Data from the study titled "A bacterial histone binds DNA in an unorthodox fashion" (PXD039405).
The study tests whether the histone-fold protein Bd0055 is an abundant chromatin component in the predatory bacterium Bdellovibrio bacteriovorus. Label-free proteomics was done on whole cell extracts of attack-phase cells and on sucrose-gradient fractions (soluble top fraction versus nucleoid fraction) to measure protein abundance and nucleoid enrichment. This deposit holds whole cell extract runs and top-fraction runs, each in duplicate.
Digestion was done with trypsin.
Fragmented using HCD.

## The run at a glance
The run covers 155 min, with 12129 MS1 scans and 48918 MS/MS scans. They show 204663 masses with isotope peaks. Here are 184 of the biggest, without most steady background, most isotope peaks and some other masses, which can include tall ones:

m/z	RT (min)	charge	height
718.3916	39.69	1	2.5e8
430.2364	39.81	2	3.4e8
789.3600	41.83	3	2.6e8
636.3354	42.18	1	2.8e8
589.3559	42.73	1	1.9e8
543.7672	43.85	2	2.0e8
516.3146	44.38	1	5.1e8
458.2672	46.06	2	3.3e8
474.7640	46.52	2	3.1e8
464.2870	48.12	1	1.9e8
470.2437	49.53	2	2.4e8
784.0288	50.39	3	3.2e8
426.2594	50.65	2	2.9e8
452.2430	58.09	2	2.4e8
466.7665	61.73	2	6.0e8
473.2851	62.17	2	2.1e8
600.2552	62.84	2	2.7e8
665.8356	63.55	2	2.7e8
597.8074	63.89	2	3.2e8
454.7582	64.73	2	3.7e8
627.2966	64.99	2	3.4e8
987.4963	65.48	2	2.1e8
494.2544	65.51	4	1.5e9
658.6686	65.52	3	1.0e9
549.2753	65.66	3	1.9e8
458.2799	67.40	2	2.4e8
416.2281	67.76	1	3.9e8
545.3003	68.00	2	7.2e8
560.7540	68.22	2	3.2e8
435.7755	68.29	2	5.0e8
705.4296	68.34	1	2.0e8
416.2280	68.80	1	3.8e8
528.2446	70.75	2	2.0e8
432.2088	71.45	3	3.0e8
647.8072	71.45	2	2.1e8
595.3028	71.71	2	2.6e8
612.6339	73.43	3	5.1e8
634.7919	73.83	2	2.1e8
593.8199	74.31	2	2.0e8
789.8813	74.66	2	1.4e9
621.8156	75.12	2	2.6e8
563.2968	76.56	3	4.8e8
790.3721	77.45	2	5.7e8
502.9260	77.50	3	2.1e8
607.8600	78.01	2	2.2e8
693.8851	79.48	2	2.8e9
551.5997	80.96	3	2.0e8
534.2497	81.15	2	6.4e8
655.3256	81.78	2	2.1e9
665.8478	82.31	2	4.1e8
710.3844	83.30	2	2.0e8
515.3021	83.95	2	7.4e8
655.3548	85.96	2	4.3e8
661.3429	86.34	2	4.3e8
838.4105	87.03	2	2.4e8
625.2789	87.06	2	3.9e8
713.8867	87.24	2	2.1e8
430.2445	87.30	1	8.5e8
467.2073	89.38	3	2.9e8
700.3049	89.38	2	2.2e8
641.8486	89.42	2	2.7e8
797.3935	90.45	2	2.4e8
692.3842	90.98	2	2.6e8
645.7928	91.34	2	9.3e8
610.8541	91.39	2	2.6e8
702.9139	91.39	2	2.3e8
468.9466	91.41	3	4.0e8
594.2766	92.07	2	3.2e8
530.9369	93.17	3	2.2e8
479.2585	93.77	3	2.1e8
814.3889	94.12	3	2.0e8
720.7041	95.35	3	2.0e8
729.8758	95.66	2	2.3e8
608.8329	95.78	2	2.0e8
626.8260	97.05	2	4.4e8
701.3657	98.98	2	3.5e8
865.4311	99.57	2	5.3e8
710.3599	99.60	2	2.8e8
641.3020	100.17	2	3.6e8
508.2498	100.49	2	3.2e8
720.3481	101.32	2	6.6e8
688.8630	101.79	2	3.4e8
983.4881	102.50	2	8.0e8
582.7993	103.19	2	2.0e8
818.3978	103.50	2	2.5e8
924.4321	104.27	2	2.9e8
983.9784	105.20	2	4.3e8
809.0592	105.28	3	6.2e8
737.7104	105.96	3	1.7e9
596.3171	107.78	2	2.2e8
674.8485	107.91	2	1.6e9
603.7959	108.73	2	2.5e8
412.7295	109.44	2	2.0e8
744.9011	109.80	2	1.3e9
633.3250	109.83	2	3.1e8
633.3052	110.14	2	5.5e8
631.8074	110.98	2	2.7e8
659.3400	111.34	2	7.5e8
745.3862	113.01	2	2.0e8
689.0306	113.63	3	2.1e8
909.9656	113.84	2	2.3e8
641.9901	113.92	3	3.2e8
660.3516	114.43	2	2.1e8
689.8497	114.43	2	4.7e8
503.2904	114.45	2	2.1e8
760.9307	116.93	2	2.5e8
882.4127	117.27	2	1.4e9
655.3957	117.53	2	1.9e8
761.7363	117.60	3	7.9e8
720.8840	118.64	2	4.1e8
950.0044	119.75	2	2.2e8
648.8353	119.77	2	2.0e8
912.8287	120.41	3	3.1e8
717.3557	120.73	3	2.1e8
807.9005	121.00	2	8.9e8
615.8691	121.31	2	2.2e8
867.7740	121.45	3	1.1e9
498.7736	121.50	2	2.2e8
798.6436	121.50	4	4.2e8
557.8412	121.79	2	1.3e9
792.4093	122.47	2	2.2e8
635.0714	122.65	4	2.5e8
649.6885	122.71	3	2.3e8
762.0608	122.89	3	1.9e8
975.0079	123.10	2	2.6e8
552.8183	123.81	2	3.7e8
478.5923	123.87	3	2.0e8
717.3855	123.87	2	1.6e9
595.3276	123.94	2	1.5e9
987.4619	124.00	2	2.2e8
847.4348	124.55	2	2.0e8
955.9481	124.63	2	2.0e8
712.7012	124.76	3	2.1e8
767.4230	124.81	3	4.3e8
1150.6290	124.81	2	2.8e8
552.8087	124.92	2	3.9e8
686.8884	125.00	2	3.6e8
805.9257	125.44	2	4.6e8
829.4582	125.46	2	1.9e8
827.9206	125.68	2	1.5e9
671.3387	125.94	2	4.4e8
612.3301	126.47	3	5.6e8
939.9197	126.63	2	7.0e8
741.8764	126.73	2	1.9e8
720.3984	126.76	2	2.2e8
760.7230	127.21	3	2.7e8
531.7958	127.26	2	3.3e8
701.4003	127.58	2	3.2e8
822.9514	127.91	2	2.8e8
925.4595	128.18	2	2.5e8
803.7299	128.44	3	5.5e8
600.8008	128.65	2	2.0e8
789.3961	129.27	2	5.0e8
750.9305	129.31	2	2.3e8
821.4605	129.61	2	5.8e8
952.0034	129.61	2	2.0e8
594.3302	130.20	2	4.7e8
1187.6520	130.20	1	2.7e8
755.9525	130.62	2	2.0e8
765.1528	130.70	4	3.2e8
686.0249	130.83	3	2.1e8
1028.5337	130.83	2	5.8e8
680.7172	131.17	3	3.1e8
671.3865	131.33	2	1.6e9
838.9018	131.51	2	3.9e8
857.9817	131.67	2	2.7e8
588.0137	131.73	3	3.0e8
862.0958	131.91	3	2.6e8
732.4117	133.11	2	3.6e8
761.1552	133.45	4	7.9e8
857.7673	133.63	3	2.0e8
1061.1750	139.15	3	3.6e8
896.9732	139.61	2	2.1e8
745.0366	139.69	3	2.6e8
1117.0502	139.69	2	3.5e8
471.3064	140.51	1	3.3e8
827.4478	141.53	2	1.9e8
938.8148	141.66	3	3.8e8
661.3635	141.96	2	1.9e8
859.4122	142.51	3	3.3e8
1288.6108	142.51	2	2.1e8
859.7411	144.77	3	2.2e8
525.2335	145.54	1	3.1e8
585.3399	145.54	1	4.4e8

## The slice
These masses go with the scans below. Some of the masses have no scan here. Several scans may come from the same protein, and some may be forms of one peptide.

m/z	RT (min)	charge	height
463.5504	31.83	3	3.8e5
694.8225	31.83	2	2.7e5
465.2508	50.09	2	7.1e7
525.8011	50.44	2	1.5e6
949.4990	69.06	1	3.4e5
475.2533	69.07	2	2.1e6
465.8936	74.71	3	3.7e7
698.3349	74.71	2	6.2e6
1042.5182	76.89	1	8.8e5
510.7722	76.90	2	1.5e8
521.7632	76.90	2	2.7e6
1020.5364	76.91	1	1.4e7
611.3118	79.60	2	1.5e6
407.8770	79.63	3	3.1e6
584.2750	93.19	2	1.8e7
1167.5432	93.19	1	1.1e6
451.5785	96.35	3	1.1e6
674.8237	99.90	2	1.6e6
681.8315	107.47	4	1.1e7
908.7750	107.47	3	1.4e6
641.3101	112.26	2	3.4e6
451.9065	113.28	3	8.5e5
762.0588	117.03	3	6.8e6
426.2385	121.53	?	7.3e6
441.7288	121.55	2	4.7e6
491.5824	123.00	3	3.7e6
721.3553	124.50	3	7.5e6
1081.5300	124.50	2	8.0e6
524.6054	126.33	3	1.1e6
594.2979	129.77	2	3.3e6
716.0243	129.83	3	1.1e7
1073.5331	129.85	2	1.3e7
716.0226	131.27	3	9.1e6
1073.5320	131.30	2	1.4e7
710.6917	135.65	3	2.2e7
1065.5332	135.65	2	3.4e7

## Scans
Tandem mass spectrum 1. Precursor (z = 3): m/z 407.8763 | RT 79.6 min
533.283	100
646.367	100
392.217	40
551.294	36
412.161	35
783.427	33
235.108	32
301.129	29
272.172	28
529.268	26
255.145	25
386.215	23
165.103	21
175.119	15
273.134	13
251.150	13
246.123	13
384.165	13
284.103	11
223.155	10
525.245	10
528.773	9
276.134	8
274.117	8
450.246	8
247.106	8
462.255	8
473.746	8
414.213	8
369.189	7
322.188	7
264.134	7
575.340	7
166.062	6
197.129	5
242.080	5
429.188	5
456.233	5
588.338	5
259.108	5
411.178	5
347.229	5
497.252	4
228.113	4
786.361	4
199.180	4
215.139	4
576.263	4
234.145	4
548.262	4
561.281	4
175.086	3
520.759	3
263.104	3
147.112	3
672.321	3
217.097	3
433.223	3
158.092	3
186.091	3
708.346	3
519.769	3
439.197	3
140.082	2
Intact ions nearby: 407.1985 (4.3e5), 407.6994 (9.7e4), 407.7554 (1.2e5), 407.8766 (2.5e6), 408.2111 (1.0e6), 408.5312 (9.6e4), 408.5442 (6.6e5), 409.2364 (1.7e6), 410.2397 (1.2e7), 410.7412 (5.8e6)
Candidate sequences:
  FQYHLFNPR [99%]
From: N-acetyltransferase domain-containing protein (Bd2465, Q6MKD4)
Peak identities:
175.119	y1 +R
272.172	y2 +P
386.215	y3 +N
533.283	y4 +F
646.367	y5 +L
783.427	y6 +H
392.217	y6++
473.746	y7++ +Y
276.134	b2 +FQ
439.197	b3 +Y
158.092	y1-NH3
255.145	y2-NH3
369.189	y3-NH3
529.268	y8-NH3++
259.108	b2-NH3
223.155	internal-HL-CO
251.150	internal-HL
273.134	internal-YH-CO
301.129	internal-YH
414.213	internal-YHL
429.188	internal-QYH
561.281	internal-YHLF

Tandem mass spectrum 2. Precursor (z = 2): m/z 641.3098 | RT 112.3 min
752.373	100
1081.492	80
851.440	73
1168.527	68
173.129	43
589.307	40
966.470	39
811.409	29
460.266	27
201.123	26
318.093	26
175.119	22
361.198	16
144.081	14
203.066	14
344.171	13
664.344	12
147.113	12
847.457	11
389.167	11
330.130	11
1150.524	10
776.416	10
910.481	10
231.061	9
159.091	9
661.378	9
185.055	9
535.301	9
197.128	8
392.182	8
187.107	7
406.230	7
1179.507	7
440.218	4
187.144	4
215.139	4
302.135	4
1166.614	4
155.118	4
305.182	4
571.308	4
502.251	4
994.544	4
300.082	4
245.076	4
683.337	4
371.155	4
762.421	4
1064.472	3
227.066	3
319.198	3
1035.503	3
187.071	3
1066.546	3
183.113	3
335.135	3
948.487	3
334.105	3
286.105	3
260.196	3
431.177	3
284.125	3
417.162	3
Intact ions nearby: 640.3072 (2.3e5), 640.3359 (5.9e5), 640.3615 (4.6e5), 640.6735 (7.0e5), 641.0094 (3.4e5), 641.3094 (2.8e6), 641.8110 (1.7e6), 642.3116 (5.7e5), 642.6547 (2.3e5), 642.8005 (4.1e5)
Candidate sequences:
  LSN[+0.9840]DVYEVWR [99%]
From: N-acetyltransferase domain-containing protein (Bd2465, Q6MKD4)
Peak identities:
175.119	y1 +R
361.198	y2 +W
460.266	y3 +V
589.307	y4 +E
752.373	y5 +Y
851.440	y6 +V
966.470	y7 +D
1081.492	y8 +N[+0.9840]
1168.527	y9 +S
201.123	b2 +LS
431.177	b4 +N[+0.9840]D
344.171	y2-NH3
1064.472	y8-NH3
1150.524	y9-H2O
183.113	b2-H2O
173.129	a2
185.055	internal-SN[+0.9840]-H2O
203.066	internal-SN[+0.9840]
231.061	internal-N[+0.9840]D
300.082	internal-SN[+0.9840]D-H2O
318.093	internal-SN[+0.9840]D
330.130	internal-N[+0.9840]DV
392.182	internal-VYE
417.162	internal-SN[+0.9840]DV
159.091	imm W

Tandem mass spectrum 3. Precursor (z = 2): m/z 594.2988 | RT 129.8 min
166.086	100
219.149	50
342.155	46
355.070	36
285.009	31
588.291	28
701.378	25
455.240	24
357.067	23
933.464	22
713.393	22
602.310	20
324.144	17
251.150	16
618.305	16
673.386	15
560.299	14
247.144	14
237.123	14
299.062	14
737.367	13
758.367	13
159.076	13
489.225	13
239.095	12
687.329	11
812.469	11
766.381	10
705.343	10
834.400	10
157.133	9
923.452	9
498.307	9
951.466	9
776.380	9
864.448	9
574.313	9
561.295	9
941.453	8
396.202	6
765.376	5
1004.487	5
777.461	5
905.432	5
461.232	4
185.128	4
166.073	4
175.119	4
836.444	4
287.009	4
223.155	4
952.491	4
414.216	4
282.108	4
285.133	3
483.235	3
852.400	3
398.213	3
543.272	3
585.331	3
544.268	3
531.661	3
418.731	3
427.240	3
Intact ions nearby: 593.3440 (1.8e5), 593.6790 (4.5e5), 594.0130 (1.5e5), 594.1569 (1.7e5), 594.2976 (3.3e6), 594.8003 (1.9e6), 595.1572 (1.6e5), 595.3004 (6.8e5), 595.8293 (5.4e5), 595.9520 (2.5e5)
Candidate sequences:
  VFGFHLYSAF [99%]
From: N-acetyltransferase domain-containing protein (Bd2465, Q6MKD4)
Peak identities:
166.086	y1 +F
237.123	y2 +A
737.367	y6
941.453	y8 +GF
247.144	b2 +VF
588.291	b5 +GFH
701.378	b6 +L
864.448	b7 +Y
951.466	b8 +S
923.452	y8-H2O
933.464	b8-H2O
1004.487	b9-H2O
219.149	a2
560.299	a5
673.386	a6
836.444	a7
342.155	internal-GFH
414.216	internal-HLY
455.240	internal-GFHL
489.225	internal-FGFH

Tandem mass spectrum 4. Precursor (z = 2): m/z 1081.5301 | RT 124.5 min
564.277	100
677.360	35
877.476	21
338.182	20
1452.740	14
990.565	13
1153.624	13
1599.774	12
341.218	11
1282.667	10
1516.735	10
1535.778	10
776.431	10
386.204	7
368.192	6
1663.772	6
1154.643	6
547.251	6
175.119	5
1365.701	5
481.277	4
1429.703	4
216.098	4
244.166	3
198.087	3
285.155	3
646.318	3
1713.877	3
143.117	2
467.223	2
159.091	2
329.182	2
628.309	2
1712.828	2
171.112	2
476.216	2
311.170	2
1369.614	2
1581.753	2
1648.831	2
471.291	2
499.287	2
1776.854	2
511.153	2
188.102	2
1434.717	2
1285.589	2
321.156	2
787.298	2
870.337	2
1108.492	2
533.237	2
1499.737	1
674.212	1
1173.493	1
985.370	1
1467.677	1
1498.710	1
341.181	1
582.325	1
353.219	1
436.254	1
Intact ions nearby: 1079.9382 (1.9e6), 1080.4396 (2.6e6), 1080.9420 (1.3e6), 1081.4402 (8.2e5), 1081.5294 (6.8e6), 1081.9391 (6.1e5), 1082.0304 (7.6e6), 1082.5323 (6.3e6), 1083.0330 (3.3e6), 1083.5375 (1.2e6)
Candidate sequences:
  GINTLM[+15.9949]SM[+15.9949]EYLTVIPEYR [99%]
From: N-acetyltransferase domain-containing protein (Bd2465, Q6MKD4)
Peak identities:
175.119	y1 +R
338.182	y2 +Y
467.223	y3 +E
564.277	y4 +P
677.360	y5 +I
776.431	y6 +V
877.476	y7 +T
990.565	y8 +L
1153.624	y9 +Y
1282.667	y10 +E
1429.703	y11 +M[+15.9949]
1516.735	y12 +S
1663.772	y13 +M[+15.9949]
1776.854	y14 +L
171.112	b2 +GI
285.155	b3 +N
386.204	b4 +T
499.287	b5 +L
646.318	b6 +M[+15.9949]
1285.589	b11
321.156	y2-NH3
547.251	y4-NH3
1365.701	y11-CH4SO
1452.740	y12-CH4SO
1599.774	y13-CH4SO
368.192	b4-H2O
481.277	b5-H2O
582.325	b6-CH4SO
628.309	b6-H2O
1108.492	b10-CH4SO
1467.677	b13-H2O
1581.753	b14-NH3
143.117	a2
471.291	a5
188.102	internal-NT-CO
198.087	internal-NT-H2O
216.098	internal-NT
311.170	internal-INT-H2O
329.182	internal-INT
476.216	internal-NTLM[+15.9949]
511.153	internal-M[+15.9949]SM[+15.9949]E

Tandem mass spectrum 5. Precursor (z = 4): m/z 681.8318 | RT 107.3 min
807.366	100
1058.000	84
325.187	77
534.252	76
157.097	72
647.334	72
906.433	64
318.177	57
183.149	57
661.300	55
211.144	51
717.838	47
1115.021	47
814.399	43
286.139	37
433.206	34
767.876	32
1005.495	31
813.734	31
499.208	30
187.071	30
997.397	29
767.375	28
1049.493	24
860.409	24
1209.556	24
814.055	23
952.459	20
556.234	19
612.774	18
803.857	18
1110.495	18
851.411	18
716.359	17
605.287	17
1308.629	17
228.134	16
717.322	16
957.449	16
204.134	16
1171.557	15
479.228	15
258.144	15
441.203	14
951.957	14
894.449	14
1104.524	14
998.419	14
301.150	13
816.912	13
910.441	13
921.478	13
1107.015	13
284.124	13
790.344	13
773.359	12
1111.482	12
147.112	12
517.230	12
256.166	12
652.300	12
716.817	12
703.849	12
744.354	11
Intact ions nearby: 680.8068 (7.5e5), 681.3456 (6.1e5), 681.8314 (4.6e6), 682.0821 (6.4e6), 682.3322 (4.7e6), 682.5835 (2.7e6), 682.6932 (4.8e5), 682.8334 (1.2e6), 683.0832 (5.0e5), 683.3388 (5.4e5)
Candidate sequences:
  VGEPLNPDDFHRNDIVVC[+57.0215]LTDNGK [99%]
From: N-acetyltransferase domain-containing protein (Bd2465, Q6MKD4)
Peak identities:
147.112	y1 +K
204.134	y2 +G
318.177	y3 +N
433.206	y4 +D
534.252	y5 +T
647.334	y6 +L
807.366	y7 +C[+57.0215]
906.433	y8 +V
1005.495	y9 +V
894.449	y15++
951.957	y16++ +D
1058.000	y18++ +PD
1115.021	y19++ +N
1171.557	y20++ +L
813.734	y21+++ +P
157.097	b2 +VG
286.139	b3 +E
803.857	b14++
860.409	b15++ +I
301.150	y3-NH3
517.230	y5-NH3
790.344	y7-NH3
1049.493	y18-NH3++
851.411	b15-H2O++
258.144	a3
183.149	internal-PL-CO
187.071	internal-GE
211.144	internal-PL
228.134	internal-LN
284.124	internal-GEP
325.187	internal-PLN
952.459	y16++ iso1

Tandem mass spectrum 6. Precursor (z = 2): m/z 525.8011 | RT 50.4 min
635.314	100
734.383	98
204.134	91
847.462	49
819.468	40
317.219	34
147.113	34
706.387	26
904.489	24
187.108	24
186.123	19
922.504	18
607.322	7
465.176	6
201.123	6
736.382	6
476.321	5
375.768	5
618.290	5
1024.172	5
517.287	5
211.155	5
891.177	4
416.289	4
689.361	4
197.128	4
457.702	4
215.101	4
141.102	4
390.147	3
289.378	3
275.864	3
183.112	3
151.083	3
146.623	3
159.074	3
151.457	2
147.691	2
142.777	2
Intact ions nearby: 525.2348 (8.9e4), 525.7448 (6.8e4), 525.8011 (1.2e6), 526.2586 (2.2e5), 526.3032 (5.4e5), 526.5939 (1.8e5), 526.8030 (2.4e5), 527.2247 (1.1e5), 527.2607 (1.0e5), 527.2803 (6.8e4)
Candidate sequences:
  RVYSEVLGK [99%]
From: N-acetyltransferase domain-containing protein (Bd2465, Q6MKD4)
Peak identities:
147.113	y1 +K
204.134	y2 +G
317.219	y3 +L
416.289	y4 +V
635.314	b5
734.383	b6 +V
847.462	b7 +L
904.489	b8 +G
186.123	y2-H2O
187.108	y2-NH3
618.290	b5-NH3
607.322	a5
706.387	a6
819.468	a7
517.287	p-NH3++

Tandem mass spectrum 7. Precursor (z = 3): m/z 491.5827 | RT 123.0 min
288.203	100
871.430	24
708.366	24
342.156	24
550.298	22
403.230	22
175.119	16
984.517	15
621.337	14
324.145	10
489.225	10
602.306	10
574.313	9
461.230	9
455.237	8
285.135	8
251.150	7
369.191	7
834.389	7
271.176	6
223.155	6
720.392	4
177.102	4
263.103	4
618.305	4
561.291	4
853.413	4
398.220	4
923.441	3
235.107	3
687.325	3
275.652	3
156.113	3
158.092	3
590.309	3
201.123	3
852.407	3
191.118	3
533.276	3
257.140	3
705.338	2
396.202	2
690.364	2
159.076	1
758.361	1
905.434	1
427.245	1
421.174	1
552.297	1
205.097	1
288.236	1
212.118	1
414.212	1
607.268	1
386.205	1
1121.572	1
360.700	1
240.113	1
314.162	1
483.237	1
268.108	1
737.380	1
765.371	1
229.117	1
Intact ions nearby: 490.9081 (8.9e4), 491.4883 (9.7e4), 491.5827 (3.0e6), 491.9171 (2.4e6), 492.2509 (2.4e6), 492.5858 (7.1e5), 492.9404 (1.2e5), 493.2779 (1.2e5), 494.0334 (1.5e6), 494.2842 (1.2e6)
Candidate sequences:
  FGFHLYSAFDLR [99%]
From: N-acetyltransferase domain-containing protein (Bd2465, Q6MKD4)
Peak identities:
175.119	y1 +R
288.203	y2 +L
403.230	y3 +D
550.298	y4 +F
275.652	y4++
621.337	y5 +A
708.366	y6 +S
871.430	y7 +Y
984.517	y8 +L
1121.572	y9 +H
561.291	y9++
205.097	b2 +FG
489.225	b4 +FH
602.306	b5 +L
765.371	b6 +Y
852.407	b7 +S
923.441	b8 +A
158.092	y1-NH3
271.176	y2-NH3
386.205	y3-NH3
533.276	y4-NH3
690.364	y6-H2O
853.413	y7-H2O
834.389	b7-H2O
905.434	b8-H2O
177.102	a2
461.230	a4
574.313	a5
737.380	a6
159.076	internal-SA
201.123	internal-DL-CO
223.155	internal-HL-CO
229.117	internal-DL
235.107	internal-FD-CO
251.150	internal-HL
257.140	internal-FH-CO
263.103	internal-FD
285.135	internal-FH
342.156	internal-GFH
398.220	internal-FHL
414.212	internal-HLY
421.174	internal-SAFD
455.237	internal-GFHL

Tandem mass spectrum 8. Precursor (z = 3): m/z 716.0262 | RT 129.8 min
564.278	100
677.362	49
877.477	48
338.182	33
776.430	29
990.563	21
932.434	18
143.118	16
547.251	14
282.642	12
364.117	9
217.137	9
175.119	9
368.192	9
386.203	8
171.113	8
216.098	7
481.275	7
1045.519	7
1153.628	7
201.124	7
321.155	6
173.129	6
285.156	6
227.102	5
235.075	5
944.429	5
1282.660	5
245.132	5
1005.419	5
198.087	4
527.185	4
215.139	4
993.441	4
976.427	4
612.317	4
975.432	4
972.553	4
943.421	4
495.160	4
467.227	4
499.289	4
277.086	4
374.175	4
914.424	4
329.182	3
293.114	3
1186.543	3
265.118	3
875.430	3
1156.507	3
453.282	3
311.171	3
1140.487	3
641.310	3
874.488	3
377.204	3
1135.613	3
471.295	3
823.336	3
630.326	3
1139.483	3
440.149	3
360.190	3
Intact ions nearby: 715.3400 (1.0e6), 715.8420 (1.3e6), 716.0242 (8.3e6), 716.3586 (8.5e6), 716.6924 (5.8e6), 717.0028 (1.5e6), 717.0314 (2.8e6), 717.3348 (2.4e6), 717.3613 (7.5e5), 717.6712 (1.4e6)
Compared with scan 4, this peptide measures about 15.99 Da lighter. Recurring here: that scan's y3, y4, y5, y6, y7, y8, y9 and y10. Shifted by that mass: scan 4's b6 to 630.326.
Candidate sequences:
  GINTLMSM[+15.9949]EYLTVIPEYR [95%]
From: N-acetyltransferase domain-containing protein (Bd2465, Q6MKD4)
Peak identities:
175.119	y1 +R
338.182	y2 +Y
467.227	y3 +E
564.278	y4 +P
282.642	y4++
677.362	y5 +I
776.430	y6 +V
877.477	y7 +T
990.563	y8 +L
1153.628	y9 +Y
1282.660	y10 +E
171.113	b2 +GI
285.156	b3 +N
386.203	b4 +T
499.289	b5 +L
630.326	b6 +M
993.441	b9 +SM[+15.9949]E
1156.507	b10 +Y
321.155	y2-NH3
547.251	y4-NH3
972.553	y8-H2O
1135.613	y9-H2O
368.192	b4-H2O
481.275	b5-H2O
612.317	b6-H2O
975.432	b9-H2O
1139.483	b10-NH3
143.118	a2
471.295	a5
173.129	internal-TV-CO
198.087	internal-NT-H2O
201.124	internal-TV
215.139	internal-TL
216.098	internal-NT
217.137	internal-LM-CO
227.102	internal-PE
235.075	internal-SM[+15.9949]
245.132	internal-LM
265.118	internal-EY-CO
277.086	internal-M[+15.9949]E
293.114	internal-EY
311.171	internal-INT-H2O
329.182	internal-INT
364.117	internal-SM[+15.9949]E
440.149	internal-M[+15.9949]EY
495.160	internal-MSM[+15.9949]E
976.427	b9-H2O iso1
1140.487	b10-NH3 iso1

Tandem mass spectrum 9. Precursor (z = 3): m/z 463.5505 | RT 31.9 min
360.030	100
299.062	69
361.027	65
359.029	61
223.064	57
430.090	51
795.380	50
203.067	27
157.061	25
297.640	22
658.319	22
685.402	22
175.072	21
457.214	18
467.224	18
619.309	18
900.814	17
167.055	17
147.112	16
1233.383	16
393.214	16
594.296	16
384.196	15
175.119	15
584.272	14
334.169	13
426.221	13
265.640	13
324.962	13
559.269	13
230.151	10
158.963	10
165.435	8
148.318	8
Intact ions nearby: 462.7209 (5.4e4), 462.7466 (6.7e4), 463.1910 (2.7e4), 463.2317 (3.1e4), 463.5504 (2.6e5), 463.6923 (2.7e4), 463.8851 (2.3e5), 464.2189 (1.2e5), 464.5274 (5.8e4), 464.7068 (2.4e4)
Candidate sequences:
  SDALRDHHYM[+15.9949]K [98%]
From: N-acetyltransferase domain-containing protein (Bd2465, Q6MKD4)
Peak identities:
147.112	y1 +K
457.214	y3 +YM[+15.9949]
297.640	y4++ +H
203.067	b2 +SD
658.319	b6
795.380	b7 +H
230.151	y2-CH4SO
393.214	y3-CH4SO
265.640	y4-CH4SO++
175.072	a2

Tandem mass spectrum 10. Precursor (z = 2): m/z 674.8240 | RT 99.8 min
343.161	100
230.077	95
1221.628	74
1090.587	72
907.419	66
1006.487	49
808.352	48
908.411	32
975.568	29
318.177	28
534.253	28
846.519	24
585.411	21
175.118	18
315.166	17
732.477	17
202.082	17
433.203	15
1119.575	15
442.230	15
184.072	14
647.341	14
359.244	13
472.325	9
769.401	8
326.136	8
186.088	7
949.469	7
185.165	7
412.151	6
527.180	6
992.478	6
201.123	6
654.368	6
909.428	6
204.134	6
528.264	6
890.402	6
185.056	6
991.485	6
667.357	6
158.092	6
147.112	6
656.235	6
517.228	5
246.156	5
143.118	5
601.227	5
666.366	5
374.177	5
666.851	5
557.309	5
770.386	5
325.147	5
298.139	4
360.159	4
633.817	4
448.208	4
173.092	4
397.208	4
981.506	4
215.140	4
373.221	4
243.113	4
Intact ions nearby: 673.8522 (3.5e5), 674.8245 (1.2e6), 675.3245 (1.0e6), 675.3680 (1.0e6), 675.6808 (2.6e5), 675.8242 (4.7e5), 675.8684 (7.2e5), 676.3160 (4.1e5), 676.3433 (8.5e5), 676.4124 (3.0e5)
Candidate sequences: unidentified

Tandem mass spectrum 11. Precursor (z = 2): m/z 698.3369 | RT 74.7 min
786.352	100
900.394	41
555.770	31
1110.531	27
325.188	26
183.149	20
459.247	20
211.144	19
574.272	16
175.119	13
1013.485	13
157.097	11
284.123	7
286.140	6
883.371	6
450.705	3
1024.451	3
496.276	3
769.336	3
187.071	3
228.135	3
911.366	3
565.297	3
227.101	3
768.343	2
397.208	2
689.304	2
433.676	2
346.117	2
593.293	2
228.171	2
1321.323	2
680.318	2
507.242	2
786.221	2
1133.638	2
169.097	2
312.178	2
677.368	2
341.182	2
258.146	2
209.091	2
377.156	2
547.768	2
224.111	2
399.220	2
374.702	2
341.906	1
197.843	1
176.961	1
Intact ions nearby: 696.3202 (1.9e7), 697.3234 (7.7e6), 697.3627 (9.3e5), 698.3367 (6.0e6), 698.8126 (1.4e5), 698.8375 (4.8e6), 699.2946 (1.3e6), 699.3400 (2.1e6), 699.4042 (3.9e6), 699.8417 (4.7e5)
Against scan 5, the neutral mass is about 1328.64 Da lighter. Shared peaks include scan 5's b2 and b3. Moved by the same mass, divided by the ion's charge: scan 5's y19++ to 450.705 (y7++ here), y20++ to 507.242 (y8++ here).
Candidate sequences:
  VGEPLNPDDFHR [99%]
From: N-acetyltransferase domain-containing protein (Bd2465, Q6MKD4)
Peak identities:
175.119	y1 +R
312.178	y2 +H
459.247	y3 +F
574.272	y4 +D
689.304	y5 +D
786.352	y6 +P
900.394	y7 +N
450.705	y7++
1013.485	y8 +L
507.242	y8++
1110.531	y9 +P
555.770	y9++
157.097	b2 +VG
286.140	b3 +E
496.276	b5 +PL
768.343	y6-H2O
769.336	y6-NH3
883.371	y7-NH3
593.293	b6-NH3
258.146	a3
183.149	internal-PL-CO
187.071	internal-GE
209.091	internal-EP-H2O
211.144	internal-PL
227.101	internal-EP
228.135	internal-LN
284.123	internal-GEP
325.188	internal-PLN
397.208	internal-GEPL

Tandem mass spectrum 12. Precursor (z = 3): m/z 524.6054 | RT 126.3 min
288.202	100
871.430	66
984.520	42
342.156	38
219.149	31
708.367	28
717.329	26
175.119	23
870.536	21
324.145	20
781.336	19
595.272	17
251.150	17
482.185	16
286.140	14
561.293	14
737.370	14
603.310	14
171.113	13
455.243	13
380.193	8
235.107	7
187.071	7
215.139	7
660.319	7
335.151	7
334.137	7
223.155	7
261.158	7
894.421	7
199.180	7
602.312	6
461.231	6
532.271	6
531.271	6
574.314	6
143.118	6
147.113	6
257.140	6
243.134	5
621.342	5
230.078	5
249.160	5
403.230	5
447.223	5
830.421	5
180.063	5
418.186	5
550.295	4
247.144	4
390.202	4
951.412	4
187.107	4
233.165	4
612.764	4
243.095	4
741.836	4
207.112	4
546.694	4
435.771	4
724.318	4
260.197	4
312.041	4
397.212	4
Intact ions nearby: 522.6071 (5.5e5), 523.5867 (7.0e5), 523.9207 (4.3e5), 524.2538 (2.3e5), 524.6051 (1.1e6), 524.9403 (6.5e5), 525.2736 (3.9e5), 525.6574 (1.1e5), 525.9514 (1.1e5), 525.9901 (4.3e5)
Relative to scan 7, this peptide measures about 99.07 Da heavier. Recurring here: that scan's y2, y3, y4, y5, y6, y7, y8 and y9++.
Candidate sequences:
  VFGFHLYSAFDLR [99%]
From: N-acetyltransferase domain-containing protein (Bd2465, Q6MKD4)
Peak identities:
175.119	y1 +R
288.202	y2 +L
403.230	y3 +D
550.295	y4 +F
621.342	y5 +A
708.367	y6 +S
871.430	y7 +Y
984.520	y8 +L
561.293	y9++ +H
247.144	b2 +VF
219.149	a2
223.155	internal-HL-CO
251.150	internal-HL
334.137	internal-AFD
342.156	internal-GFH
447.223	internal-AFDL
455.243	internal-GFHL

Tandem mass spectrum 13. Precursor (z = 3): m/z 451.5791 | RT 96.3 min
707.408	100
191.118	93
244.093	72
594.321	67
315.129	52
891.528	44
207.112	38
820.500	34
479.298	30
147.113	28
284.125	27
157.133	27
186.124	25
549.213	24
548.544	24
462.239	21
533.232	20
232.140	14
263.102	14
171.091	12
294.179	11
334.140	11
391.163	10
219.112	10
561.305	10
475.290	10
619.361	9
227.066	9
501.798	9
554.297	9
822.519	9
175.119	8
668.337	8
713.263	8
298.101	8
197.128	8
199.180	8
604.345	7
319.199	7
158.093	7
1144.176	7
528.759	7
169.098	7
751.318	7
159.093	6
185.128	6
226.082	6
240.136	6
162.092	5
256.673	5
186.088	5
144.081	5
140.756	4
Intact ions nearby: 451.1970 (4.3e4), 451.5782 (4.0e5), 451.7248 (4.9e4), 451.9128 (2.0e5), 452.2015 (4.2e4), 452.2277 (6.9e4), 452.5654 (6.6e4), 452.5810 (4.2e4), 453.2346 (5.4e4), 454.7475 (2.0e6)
Candidate sequences:
  AFDQAIIDK[+57.0215]FK [75%]
From: N-acetyltransferase domain-containing protein (Bd2465, Q6MKD4), if the peptide is right
Peak identities:
147.113	y1 +K
294.179	y2 +F
479.298	y3 +K[+57.0215]
594.321	y4 +D
707.408	y5 +I
820.500	y6 +I
891.528	y7 +A
219.112	b2 +AF
334.140	b3 +D
533.232	b5 +QA
191.118	a2
157.133	internal-AI-CO
185.128	internal-AI
244.093	internal-DQ
263.102	internal-FD
315.129	internal-DQA
391.163	internal-FDQ
561.305	internal-IDK[+57.0215]F

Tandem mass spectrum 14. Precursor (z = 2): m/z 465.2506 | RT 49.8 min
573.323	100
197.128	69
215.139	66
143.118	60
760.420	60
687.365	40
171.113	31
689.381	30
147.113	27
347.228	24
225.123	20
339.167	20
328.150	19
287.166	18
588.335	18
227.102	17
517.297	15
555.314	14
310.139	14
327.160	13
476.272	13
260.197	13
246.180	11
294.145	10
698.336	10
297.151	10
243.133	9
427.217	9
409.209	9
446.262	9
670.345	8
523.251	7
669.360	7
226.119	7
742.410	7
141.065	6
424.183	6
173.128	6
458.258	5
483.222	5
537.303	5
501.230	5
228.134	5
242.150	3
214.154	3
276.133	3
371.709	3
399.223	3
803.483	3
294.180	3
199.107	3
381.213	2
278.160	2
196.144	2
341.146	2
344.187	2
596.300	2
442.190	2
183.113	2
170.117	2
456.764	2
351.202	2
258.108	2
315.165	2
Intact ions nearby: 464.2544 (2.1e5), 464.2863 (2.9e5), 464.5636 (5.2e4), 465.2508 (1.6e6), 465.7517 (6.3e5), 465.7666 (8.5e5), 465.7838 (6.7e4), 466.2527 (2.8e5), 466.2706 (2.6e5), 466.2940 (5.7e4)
Candidate sequences:
  ELNPETVK [99%]
From: N-acetyltransferase domain-containing protein (Bd2465, Q6MKD4)
Peak identities:
147.113	y1 +K
246.180	y2 +V
347.228	y3 +T
476.272	y4 +E
573.323	y5 +P
287.166	y5++
687.365	y6 +N
344.187	y6++
243.133	b2 +EL
458.258	y4-H2O
555.314	y5-H2O
278.160	y5-H2O++
669.360	y6-H2O
670.345	y6-NH3
225.123	b2-H2O
339.167	b3-H2O
215.139	a2
199.107	internal-PE-CO
227.102	internal-PE
228.134	internal-LN
310.139	internal-PET-H2O
328.150	internal-PET
341.146	internal-NPE
427.217	internal-PETV
442.190	internal-NPET
Further peaks fit a co-eluting peptide: AVATAAGELK (2+, m/z 465.77): b2 171.113, b3 242.150, y2 260.197, y4 446.262, y5 517.297, y6 588.335, y7 689.381, y8 760.420

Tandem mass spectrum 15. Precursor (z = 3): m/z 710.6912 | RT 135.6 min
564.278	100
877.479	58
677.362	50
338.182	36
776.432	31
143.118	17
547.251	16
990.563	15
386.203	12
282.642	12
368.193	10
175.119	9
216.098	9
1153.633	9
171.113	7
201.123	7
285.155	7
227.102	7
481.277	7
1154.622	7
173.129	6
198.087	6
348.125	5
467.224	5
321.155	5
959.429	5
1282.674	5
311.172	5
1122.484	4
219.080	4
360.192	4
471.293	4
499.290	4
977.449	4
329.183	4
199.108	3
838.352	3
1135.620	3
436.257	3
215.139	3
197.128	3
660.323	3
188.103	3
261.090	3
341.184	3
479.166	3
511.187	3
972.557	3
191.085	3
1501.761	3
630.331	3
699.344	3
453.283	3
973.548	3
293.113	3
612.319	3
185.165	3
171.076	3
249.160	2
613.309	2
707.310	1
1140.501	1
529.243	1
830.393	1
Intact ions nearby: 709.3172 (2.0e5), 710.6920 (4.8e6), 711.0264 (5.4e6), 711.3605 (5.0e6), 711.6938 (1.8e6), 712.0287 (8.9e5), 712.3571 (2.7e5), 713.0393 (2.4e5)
Compared with scan 8, the neutral mass is about 16.01 Da lighter. The peaks in common include scan 8's y4, y4++, y5, y6, y7, y8, y9 and y10. Moved by the same mass: scan 8's b9 to 977.449, b10 to 1140.501.
Candidate sequences:
  GINTLMSMEYLTVIPEYR [99%]
From: N-acetyltransferase domain-containing protein (Bd2465, Q6MKD4)
Peak identities:
175.119	y1 +R
338.182	y2 +Y
467.224	y3 +E
564.278	y4 +P
282.642	y4++
677.362	y5 +I
776.432	y6 +V
877.479	y7 +T
990.563	y8 +L
1153.633	y9 +Y
1282.674	y10 +E
171.113	b2 +GI
285.155	b3 +N
386.203	b4 +T
499.290	b5 +L
630.331	b6 +M
977.449	b9 +SME
1140.501	b10 +Y
321.155	y2-NH3
547.251	y4-NH3
972.557	y8-H2O
1135.620	y9-H2O
368.193	b4-H2O
481.277	b5-H2O
612.319	b6-H2O
613.309	b6-NH3
699.344	b7-H2O
830.393	b8-H2O
959.429	b9-H2O
143.118	a2
471.293	a5
173.129	internal-TV-CO
188.103	internal-NT-CO
191.085	internal-MS-CO
197.128	internal-TL-H2O
198.087	internal-NT-H2O
199.108	internal-PE-CO
201.123	internal-TV
215.139	internal-TL
216.098	internal-NT
219.080	internal-MS
227.102	internal-PE
261.090	internal-ME
293.113	internal-EY
311.172	internal-INT-H2O
329.183	internal-INT
348.125	internal-SME
479.166	internal-MSME
511.187	internal-SMEY

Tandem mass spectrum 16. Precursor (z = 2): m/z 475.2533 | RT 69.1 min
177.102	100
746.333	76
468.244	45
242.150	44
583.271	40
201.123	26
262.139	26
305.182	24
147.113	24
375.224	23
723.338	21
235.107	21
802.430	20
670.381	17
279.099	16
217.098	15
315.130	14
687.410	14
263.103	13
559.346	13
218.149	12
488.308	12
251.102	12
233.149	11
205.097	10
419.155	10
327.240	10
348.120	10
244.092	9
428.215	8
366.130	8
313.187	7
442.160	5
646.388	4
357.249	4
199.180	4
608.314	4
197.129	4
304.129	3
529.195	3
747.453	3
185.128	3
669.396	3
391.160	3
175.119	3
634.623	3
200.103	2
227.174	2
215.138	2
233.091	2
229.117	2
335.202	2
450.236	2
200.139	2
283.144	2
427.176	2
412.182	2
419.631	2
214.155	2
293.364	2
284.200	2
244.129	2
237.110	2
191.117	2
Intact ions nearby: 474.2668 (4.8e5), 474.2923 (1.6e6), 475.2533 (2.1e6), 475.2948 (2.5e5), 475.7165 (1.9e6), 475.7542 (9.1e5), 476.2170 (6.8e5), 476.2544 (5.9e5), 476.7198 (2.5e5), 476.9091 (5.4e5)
Candidate sequences:
  FDQAIIDK [99%]
From: N-acetyltransferase domain-containing protein (Bd2465, Q6MKD4)
Peak identities:
147.113	y1 +K
262.139	y2 +D
375.224	y3 +I
488.308	y4 +I
559.346	y5 +A
687.410	y6 +Q
802.430	y7 +D
263.103	b2 +FD
391.160	b3 +Q
244.129	y2-H2O
669.396	y6-H2O
670.381	y6-NH3
335.202	y6-H2O++
235.107	a2
313.187	internal-QAI
315.130	internal-DQA
428.215	internal-DQAI

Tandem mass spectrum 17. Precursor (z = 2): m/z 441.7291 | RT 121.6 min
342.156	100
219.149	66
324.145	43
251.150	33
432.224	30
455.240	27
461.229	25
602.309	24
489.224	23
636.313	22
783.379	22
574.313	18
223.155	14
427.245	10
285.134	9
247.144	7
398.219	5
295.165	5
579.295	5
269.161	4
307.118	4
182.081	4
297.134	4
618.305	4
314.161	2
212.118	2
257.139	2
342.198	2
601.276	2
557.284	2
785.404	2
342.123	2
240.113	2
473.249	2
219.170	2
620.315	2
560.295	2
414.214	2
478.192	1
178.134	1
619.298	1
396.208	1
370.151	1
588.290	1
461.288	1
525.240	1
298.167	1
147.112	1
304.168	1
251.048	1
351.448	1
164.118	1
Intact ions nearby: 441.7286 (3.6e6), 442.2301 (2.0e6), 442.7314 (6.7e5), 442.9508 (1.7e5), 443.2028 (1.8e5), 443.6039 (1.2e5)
Relative to scan 3, the neutral mass is about 305.14 Da lighter. Shared peaks include scan 3's b2 and b5. Shifted by that mass: that scan's y6 to 432.224 (y3 here), y8 to 636.313 (y5 here).
Candidate sequences:
  VFGFHLY [99%]
From: N-acetyltransferase domain-containing protein (Bd2465, Q6MKD4)
Peak identities:
182.081	y1 +Y
295.165	y2 +L
432.224	y3 +H
579.295	y4 +F
636.313	y5 +G
783.379	y6 +F
247.144	b2 +VF
304.168	b3 +G
588.290	b5 +FH
414.214	y3-H2O
219.149	a2
560.295	a5
342.156	internal-GFH
398.219	internal-FHL
455.240	internal-GFHL
489.224	internal-FGFH

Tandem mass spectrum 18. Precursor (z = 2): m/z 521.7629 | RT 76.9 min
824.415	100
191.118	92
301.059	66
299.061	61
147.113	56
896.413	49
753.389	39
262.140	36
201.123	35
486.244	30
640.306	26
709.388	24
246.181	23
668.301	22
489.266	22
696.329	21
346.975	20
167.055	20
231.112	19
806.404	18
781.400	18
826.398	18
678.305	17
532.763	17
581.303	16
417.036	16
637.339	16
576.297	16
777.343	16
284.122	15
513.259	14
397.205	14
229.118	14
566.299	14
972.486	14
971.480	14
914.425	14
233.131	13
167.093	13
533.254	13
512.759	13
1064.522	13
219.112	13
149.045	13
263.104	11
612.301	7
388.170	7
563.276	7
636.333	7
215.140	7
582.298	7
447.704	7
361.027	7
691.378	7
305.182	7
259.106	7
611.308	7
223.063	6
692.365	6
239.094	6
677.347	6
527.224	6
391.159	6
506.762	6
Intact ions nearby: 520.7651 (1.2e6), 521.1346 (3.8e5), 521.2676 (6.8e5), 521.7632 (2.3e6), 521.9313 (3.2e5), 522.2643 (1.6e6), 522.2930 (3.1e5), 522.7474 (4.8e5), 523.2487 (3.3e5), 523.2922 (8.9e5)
Candidate sequences:
  AFDQAIIDK with a sodium ion in place of a proton (+21.982 Da); the site is not settled [90%]
From: N-acetyltransferase domain-containing protein (Bd2465, Q6MKD4)
Peak identities:
147.113	y1 +K
262.140	y2 +D
824.415	y7
971.480	y8 +F
486.244	y8++
219.112	b2 +AF
668.301	b6
896.413	b8 +ID
806.404	y7-H2O
191.118	a2
640.306	a6
512.759	p-H2O++
513.259	p-H2O++ iso1
972.486	y8 iso1

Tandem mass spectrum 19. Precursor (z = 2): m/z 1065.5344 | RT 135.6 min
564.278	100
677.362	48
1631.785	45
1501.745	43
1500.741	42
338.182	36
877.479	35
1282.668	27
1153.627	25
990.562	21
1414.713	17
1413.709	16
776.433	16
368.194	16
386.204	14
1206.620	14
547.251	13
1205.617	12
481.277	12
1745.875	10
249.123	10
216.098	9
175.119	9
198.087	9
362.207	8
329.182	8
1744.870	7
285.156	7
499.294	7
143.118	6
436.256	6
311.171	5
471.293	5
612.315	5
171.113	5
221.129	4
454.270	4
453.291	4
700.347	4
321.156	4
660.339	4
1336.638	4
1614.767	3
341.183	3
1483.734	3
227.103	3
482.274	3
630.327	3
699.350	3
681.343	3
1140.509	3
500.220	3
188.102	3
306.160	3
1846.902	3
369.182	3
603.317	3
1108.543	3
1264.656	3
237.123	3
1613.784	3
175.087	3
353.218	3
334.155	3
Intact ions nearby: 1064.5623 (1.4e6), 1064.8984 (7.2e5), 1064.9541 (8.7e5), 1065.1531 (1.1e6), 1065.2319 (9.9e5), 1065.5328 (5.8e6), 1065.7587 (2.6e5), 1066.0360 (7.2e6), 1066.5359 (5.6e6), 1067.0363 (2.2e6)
The same neutral mass as scan 15, at another charge and at about the same time. Shared peaks include scan 15's y2, y4, y5, y6, y7, y8, y9 and y10.
Candidate sequences:
  GINTLMSMEYLTVIPEYR [99%]
From: N-acetyltransferase domain-containing protein (Bd2465, Q6MKD4)
Peak identities:
175.119	y1 +R
338.182	y2 +Y
564.278	y4 +PE
677.362	y5 +I
776.433	y6 +V
877.479	y7 +T
990.562	y8 +L
1153.627	y9 +Y
1282.668	y10 +E
1413.709	y11 +M
1500.741	y12 +S
1631.785	y13 +M
1744.870	y14 +L
171.113	b2 +GI
285.156	b3 +N
386.204	b4 +T
630.327	b6 +LM
1140.509	b10
321.156	y2-NH3
547.251	y4-NH3
660.339	y5-NH3
1264.656	y10-H2O
1613.784	y13-H2O
1614.767	y13-NH3
368.194	b4-H2O
481.277	b5-H2O
612.315	b6-H2O
699.350	b7-H2O
1336.638	b12-H2O
143.118	a2
188.102	internal-NT-CO
198.087	internal-NT-H2O
216.098	internal-NT
227.103	internal-PE
311.171	internal-INT-H2O
329.182	internal-INT
1414.713	y11 iso1
1501.745	y12 iso1
1745.875	y14 iso1

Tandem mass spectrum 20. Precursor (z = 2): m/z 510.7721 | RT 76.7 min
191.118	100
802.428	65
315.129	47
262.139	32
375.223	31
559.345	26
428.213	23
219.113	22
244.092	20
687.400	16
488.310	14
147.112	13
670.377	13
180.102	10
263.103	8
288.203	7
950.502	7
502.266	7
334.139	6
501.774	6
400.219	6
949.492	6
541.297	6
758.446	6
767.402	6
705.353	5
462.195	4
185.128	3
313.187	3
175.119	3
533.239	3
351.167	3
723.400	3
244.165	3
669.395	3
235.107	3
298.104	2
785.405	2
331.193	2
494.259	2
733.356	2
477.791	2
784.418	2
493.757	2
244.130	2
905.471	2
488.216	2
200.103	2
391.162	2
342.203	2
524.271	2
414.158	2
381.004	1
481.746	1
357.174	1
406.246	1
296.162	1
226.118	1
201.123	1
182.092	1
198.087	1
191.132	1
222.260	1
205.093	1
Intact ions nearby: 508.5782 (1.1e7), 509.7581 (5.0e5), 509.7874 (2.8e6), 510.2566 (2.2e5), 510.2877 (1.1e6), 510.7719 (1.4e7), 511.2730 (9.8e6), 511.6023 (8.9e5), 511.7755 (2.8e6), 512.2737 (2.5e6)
Against scan 18, this peptide measures about 21.98 Da lighter. Shared peaks include scan 18's b2, y1 and y2. Shifted by that mass: scan 18's y7 to 802.428, y8 to 949.492.
Candidate sequences:
  AFDQAIIDK [99%]
From: N-acetyltransferase domain-containing protein (Bd2465, Q6MKD4)
Peak identities:
147.112	y1 +K
262.139	y2 +D
375.223	y3 +I
488.310	y4 +I
559.345	y5 +A
687.400	y6 +Q
802.428	y7 +D
949.492	y8 +F
219.113	b2 +AF
334.139	b3 +D
462.195	b4 +Q
533.239	b5 +A
244.130	y2-H2O
669.395	y6-H2O
670.377	y6-NH3
784.418	y7-H2O
785.405	y7-NH3
191.118	a2
185.128	internal-AI
200.103	internal-QA
235.107	internal-FD-CO
244.092	internal-DQ
263.103	internal-FD
313.187	internal-QAI
315.129	internal-DQA
342.203	internal-IID
391.162	internal-FDQ
428.213	internal-DQAI
950.502	y8 iso1

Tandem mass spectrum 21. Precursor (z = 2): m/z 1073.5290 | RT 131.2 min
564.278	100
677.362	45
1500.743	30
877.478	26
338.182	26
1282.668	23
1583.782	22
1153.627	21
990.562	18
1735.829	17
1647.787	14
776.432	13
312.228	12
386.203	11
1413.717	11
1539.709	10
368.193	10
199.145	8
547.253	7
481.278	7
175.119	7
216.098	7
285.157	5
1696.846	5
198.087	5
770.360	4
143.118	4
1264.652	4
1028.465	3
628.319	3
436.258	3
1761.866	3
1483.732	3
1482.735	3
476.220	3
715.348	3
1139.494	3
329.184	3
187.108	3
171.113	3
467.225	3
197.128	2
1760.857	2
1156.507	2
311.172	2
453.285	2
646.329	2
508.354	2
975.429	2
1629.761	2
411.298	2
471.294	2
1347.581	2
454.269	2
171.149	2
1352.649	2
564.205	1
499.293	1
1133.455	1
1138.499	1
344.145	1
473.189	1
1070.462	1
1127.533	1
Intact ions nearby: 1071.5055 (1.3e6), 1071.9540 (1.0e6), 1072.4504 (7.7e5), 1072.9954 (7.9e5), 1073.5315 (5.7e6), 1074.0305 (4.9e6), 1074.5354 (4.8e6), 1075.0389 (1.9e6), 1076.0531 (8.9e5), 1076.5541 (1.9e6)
The same neutral mass as scan 8, at another charge. A modification may sit on another residue here, which would move the fragments between the two sites. Recurring here: scan 8's y3, y4, y5, y6, y7, y8, y9 and y10.
Candidate sequences:
  GINTLM[+15.9949]SMEYLTVIPEYR [99%]
From: N-acetyltransferase domain-containing protein (Bd2465, Q6MKD4)
Peak identities:
175.119	y1 +R
338.182	y2 +Y
467.225	y3 +E
564.278	y4 +P
677.362	y5 +I
776.432	y6 +V
877.478	y7 +T
990.562	y8 +L
1153.627	y9 +Y
1282.668	y10 +E
1413.717	y11 +M
1500.743	y12 +S
1647.787	y13 +M[+15.9949]
1760.857	y14 +L
171.113	b2 +GI
285.157	b3 +N
386.203	b4 +T
499.293	b5 +L
646.329	b6 +M[+15.9949]
1156.507	b10
547.253	y4-NH3
1264.652	y10-H2O
1482.735	y12-H2O
1583.782	y13-CH4SO
1629.761	y13-H2O
368.193	b4-H2O
481.278	b5-H2O
628.319	b6-H2O
715.348	b7-H2O
975.429	b9-H2O
1138.499	b10-H2O
143.118	a2
471.294	a5
198.087	internal-NT-H2O
216.098	internal-NT
311.172	internal-INT-H2O
329.184	internal-INT
476.220	internal-NTLM[+15.9949]
1483.732	y12-H2O iso1
1761.866	y14 iso1
Further peaks fit a co-eluting peptide: VVLVPVPWEVTTSYGEGASR (2+, m/z 1073.56): b2 199.145, b3 312.228, b4 411.298, y10 1028.465, y11 1127.533, y14 1539.709, y16 1735.829

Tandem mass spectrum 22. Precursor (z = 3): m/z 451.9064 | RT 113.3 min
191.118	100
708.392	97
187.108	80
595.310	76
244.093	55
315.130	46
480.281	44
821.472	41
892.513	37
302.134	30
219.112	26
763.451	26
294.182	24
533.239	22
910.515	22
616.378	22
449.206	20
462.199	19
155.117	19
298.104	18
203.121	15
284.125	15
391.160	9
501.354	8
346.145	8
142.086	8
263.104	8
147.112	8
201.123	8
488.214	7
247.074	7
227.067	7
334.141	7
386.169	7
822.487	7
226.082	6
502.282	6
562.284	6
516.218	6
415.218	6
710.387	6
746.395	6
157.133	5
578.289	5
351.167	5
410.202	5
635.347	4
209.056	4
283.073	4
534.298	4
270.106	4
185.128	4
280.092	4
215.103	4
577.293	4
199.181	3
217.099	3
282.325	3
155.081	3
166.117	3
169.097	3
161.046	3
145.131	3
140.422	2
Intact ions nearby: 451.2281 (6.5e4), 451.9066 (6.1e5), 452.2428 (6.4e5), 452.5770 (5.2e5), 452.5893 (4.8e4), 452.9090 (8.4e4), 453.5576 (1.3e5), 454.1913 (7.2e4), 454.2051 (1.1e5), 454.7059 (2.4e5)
Compared with scan 20, this peptide measures about 333.17 Da heavier. Recurring here: scan 20's b2, b3, b4, b5 and y1. Moved by the same mass: scan 20's y2 to 595.310 (y4 here), y3 to 708.392 (y5 here), y4 to 821.472 (y6 here), y5 to 892.513 (y7 here).
Candidate sequences:
  AFDQAIIDK[+58.0055]FK [75%]
From: N-acetyltransferase domain-containing protein (Bd2465, Q6MKD4), if the peptide is right
Peak identities:
147.112	y1 +K
294.182	y2 +F
480.281	y3 +K[+58.0055]
595.310	y4 +D
708.392	y5 +I
821.472	y6 +I
892.513	y7 +A
219.112	b2 +AF
334.141	b3 +D
462.199	b4 +Q
533.239	b5 +A
577.293	y4-H2O
578.289	y4-NH3
502.282	y8-NH3++
191.118	a2
157.133	internal-AI-CO
185.128	internal-AI
244.093	internal-DQ
263.104	internal-FD
302.134	internal-DK[+58.0055]
315.130	internal-DQA
391.160	internal-FDQ
415.218	internal-IDK[+58.0055]
449.206	internal-DK[+58.0055]F
562.284	internal-IDK[+58.0055]F

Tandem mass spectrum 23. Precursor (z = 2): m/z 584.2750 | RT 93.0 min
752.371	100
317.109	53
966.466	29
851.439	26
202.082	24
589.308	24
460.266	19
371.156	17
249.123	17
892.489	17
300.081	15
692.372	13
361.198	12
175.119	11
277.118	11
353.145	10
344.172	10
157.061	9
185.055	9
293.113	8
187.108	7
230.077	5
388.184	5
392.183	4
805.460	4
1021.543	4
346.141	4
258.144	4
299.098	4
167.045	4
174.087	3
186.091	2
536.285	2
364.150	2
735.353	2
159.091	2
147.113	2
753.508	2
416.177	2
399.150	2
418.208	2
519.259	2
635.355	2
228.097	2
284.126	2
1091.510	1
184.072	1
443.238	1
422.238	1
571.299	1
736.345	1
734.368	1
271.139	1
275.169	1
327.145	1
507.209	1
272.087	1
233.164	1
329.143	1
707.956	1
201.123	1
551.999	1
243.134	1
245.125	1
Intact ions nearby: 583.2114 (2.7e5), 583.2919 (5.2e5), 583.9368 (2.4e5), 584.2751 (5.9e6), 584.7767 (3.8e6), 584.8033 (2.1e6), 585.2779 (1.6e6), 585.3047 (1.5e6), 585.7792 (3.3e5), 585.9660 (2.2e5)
Against scan 2, the neutral mass is about 114.07 Da lighter. Recurring here: that scan's y1, y2, y3, y4, y5, y6 and y7. Moved by the same mass: scan 2's b4 to 317.109 (b3 here).
Candidate sequences:
  SNDVYEVWR [99%]
From: N-acetyltransferase domain-containing protein (Bd2465, Q6MKD4)
Peak identities:
175.119	y1 +R
361.198	y2 +W
460.266	y3 +V
589.308	y4 +E
752.371	y5 +Y
851.439	y6 +V
966.466	y7 +D
202.082	b2 +SN
317.109	b3 +D
416.177	b4 +V
344.172	y2-NH3
443.238	y3-NH3
571.299	y4-H2O
734.368	y5-H2O
184.072	b2-H2O
185.055	b2-NH3
299.098	b3-H2O
300.081	b3-NH3
399.150	b4-NH3
174.087	a2
388.184	a4
230.077	internal-ND
293.113	internal-YE
329.143	internal-NDV
392.183	internal-VYE
507.209	internal-DVYE
159.091	imm W

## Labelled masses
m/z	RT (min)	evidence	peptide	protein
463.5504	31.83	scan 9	SDALRDHHYM[+15.9949]K	N-acetyltransferase domain-containing protein (Q6MKD4)
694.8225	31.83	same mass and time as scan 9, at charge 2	SDALRDHHYM[+15.9949]K	N-acetyltransferase domain-containing protein (Q6MKD4)
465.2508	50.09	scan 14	ELNPETVK	N-acetyltransferase domain-containing protein (Q6MKD4)
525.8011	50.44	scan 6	RVYSEVLGK	N-acetyltransferase domain-containing protein (Q6MKD4)
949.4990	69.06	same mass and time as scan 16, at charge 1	FDQAIIDK	N-acetyltransferase domain-containing protein (Q6MKD4)
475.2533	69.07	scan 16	FDQAIIDK	N-acetyltransferase domain-containing protein (Q6MKD4)
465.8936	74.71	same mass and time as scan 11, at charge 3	VGEPLNPDDFHR	N-acetyltransferase domain-containing protein (Q6MKD4)
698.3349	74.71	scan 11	VGEPLNPDDFHR	N-acetyltransferase domain-containing protein (Q6MKD4)
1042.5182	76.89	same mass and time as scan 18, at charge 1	AFDQAIIDK and a sodium ion in place of a proton (+21.982 Da), position not fixed by the fragments	N-acetyltransferase domain-containing protein (Q6MKD4)
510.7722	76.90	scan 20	AFDQAIIDK	N-acetyltransferase domain-containing protein (Q6MKD4)
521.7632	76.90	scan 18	AFDQAIIDK and a sodium ion in place of a proton (+21.982 Da), position not fixed by the fragments	N-acetyltransferase domain-containing protein (Q6MKD4)
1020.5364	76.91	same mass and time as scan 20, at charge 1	AFDQAIIDK	N-acetyltransferase domain-containing protein (Q6MKD4)
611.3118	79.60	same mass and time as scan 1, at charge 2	FQYHLFNPR	N-acetyltransferase domain-containing protein (Q6MKD4)
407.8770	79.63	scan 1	FQYHLFNPR	N-acetyltransferase domain-containing protein (Q6MKD4)
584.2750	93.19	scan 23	SNDVYEVWR	N-acetyltransferase domain-containing protein (Q6MKD4)
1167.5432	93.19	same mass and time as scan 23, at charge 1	SNDVYEVWR	N-acetyltransferase domain-containing protein (Q6MKD4)
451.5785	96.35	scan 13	AFDQAIIDK[+57.0215]FK (uncertain)	N-acetyltransferase domain-containing protein (Q6MKD4), if the peptide is right
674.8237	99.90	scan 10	unknown	-
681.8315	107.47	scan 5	VGEPLNPDDFHRNDIVVC[+57.0215]LTDNGK	N-acetyltransferase domain-containing protein (Q6MKD4)
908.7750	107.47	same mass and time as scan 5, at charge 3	VGEPLNPDDFHRNDIVVC[+57.0215]LTDNGK	N-acetyltransferase domain-containing protein (Q6MKD4)
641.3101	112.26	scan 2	LSN[+0.9840]DVYEVWR	N-acetyltransferase domain-containing protein (Q6MKD4)
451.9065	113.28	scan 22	AFDQAIIDK[+58.0055]FK (uncertain)	N-acetyltransferase domain-containing protein (Q6MKD4), if the peptide is right
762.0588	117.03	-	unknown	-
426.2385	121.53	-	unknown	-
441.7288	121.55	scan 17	VFGFHLY	N-acetyltransferase domain-containing protein (Q6MKD4)
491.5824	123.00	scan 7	FGFHLYSAFDLR	N-acetyltransferase domain-containing protein (Q6MKD4)
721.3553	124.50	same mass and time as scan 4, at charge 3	GINTLM[+15.9949]SM[+15.9949]EYLTVIPEYR	N-acetyltransferase domain-containing protein (Q6MKD4)
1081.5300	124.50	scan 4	GINTLM[+15.9949]SM[+15.9949]EYLTVIPEYR	N-acetyltransferase domain-containing protein (Q6MKD4)
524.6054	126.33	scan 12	VFGFHLYSAFDLR	N-acetyltransferase domain-containing protein (Q6MKD4)
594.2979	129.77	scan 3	VFGFHLYSAF	N-acetyltransferase domain-containing protein (Q6MKD4)
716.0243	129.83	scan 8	GINTLMSM[+15.9949]EYLTVIPEYR	N-acetyltransferase domain-containing protein (Q6MKD4)
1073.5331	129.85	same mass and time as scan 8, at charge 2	GINTLMSM[+15.9949]EYLTVIPEYR	N-acetyltransferase domain-containing protein (Q6MKD4)
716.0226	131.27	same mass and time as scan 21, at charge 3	GINTLM[+15.9949]SMEYLTVIPEYR	N-acetyltransferase domain-containing protein (Q6MKD4)
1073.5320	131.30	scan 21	GINTLM[+15.9949]SMEYLTVIPEYR	N-acetyltransferase domain-containing protein (Q6MKD4)
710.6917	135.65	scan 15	GINTLMSMEYLTVIPEYR	N-acetyltransferase domain-containing protein (Q6MKD4)
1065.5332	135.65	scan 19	GINTLMSMEYLTVIPEYR	N-acetyltransferase domain-containing protein (Q6MKD4)

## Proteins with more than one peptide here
- Scans 1, 2, 3, 4, 5, 6, 7, 8, 9, 11, 12, 14, 15, 16, 17, 18, 19, 20, 21 and 23: 15 peptides of N-acetyltransferase domain-containing protein (Bd2465, Q6MKD4). These scans cover residues 4-96 and 101-118 of its 225 residues. Scans 13 and 22 may belong here too.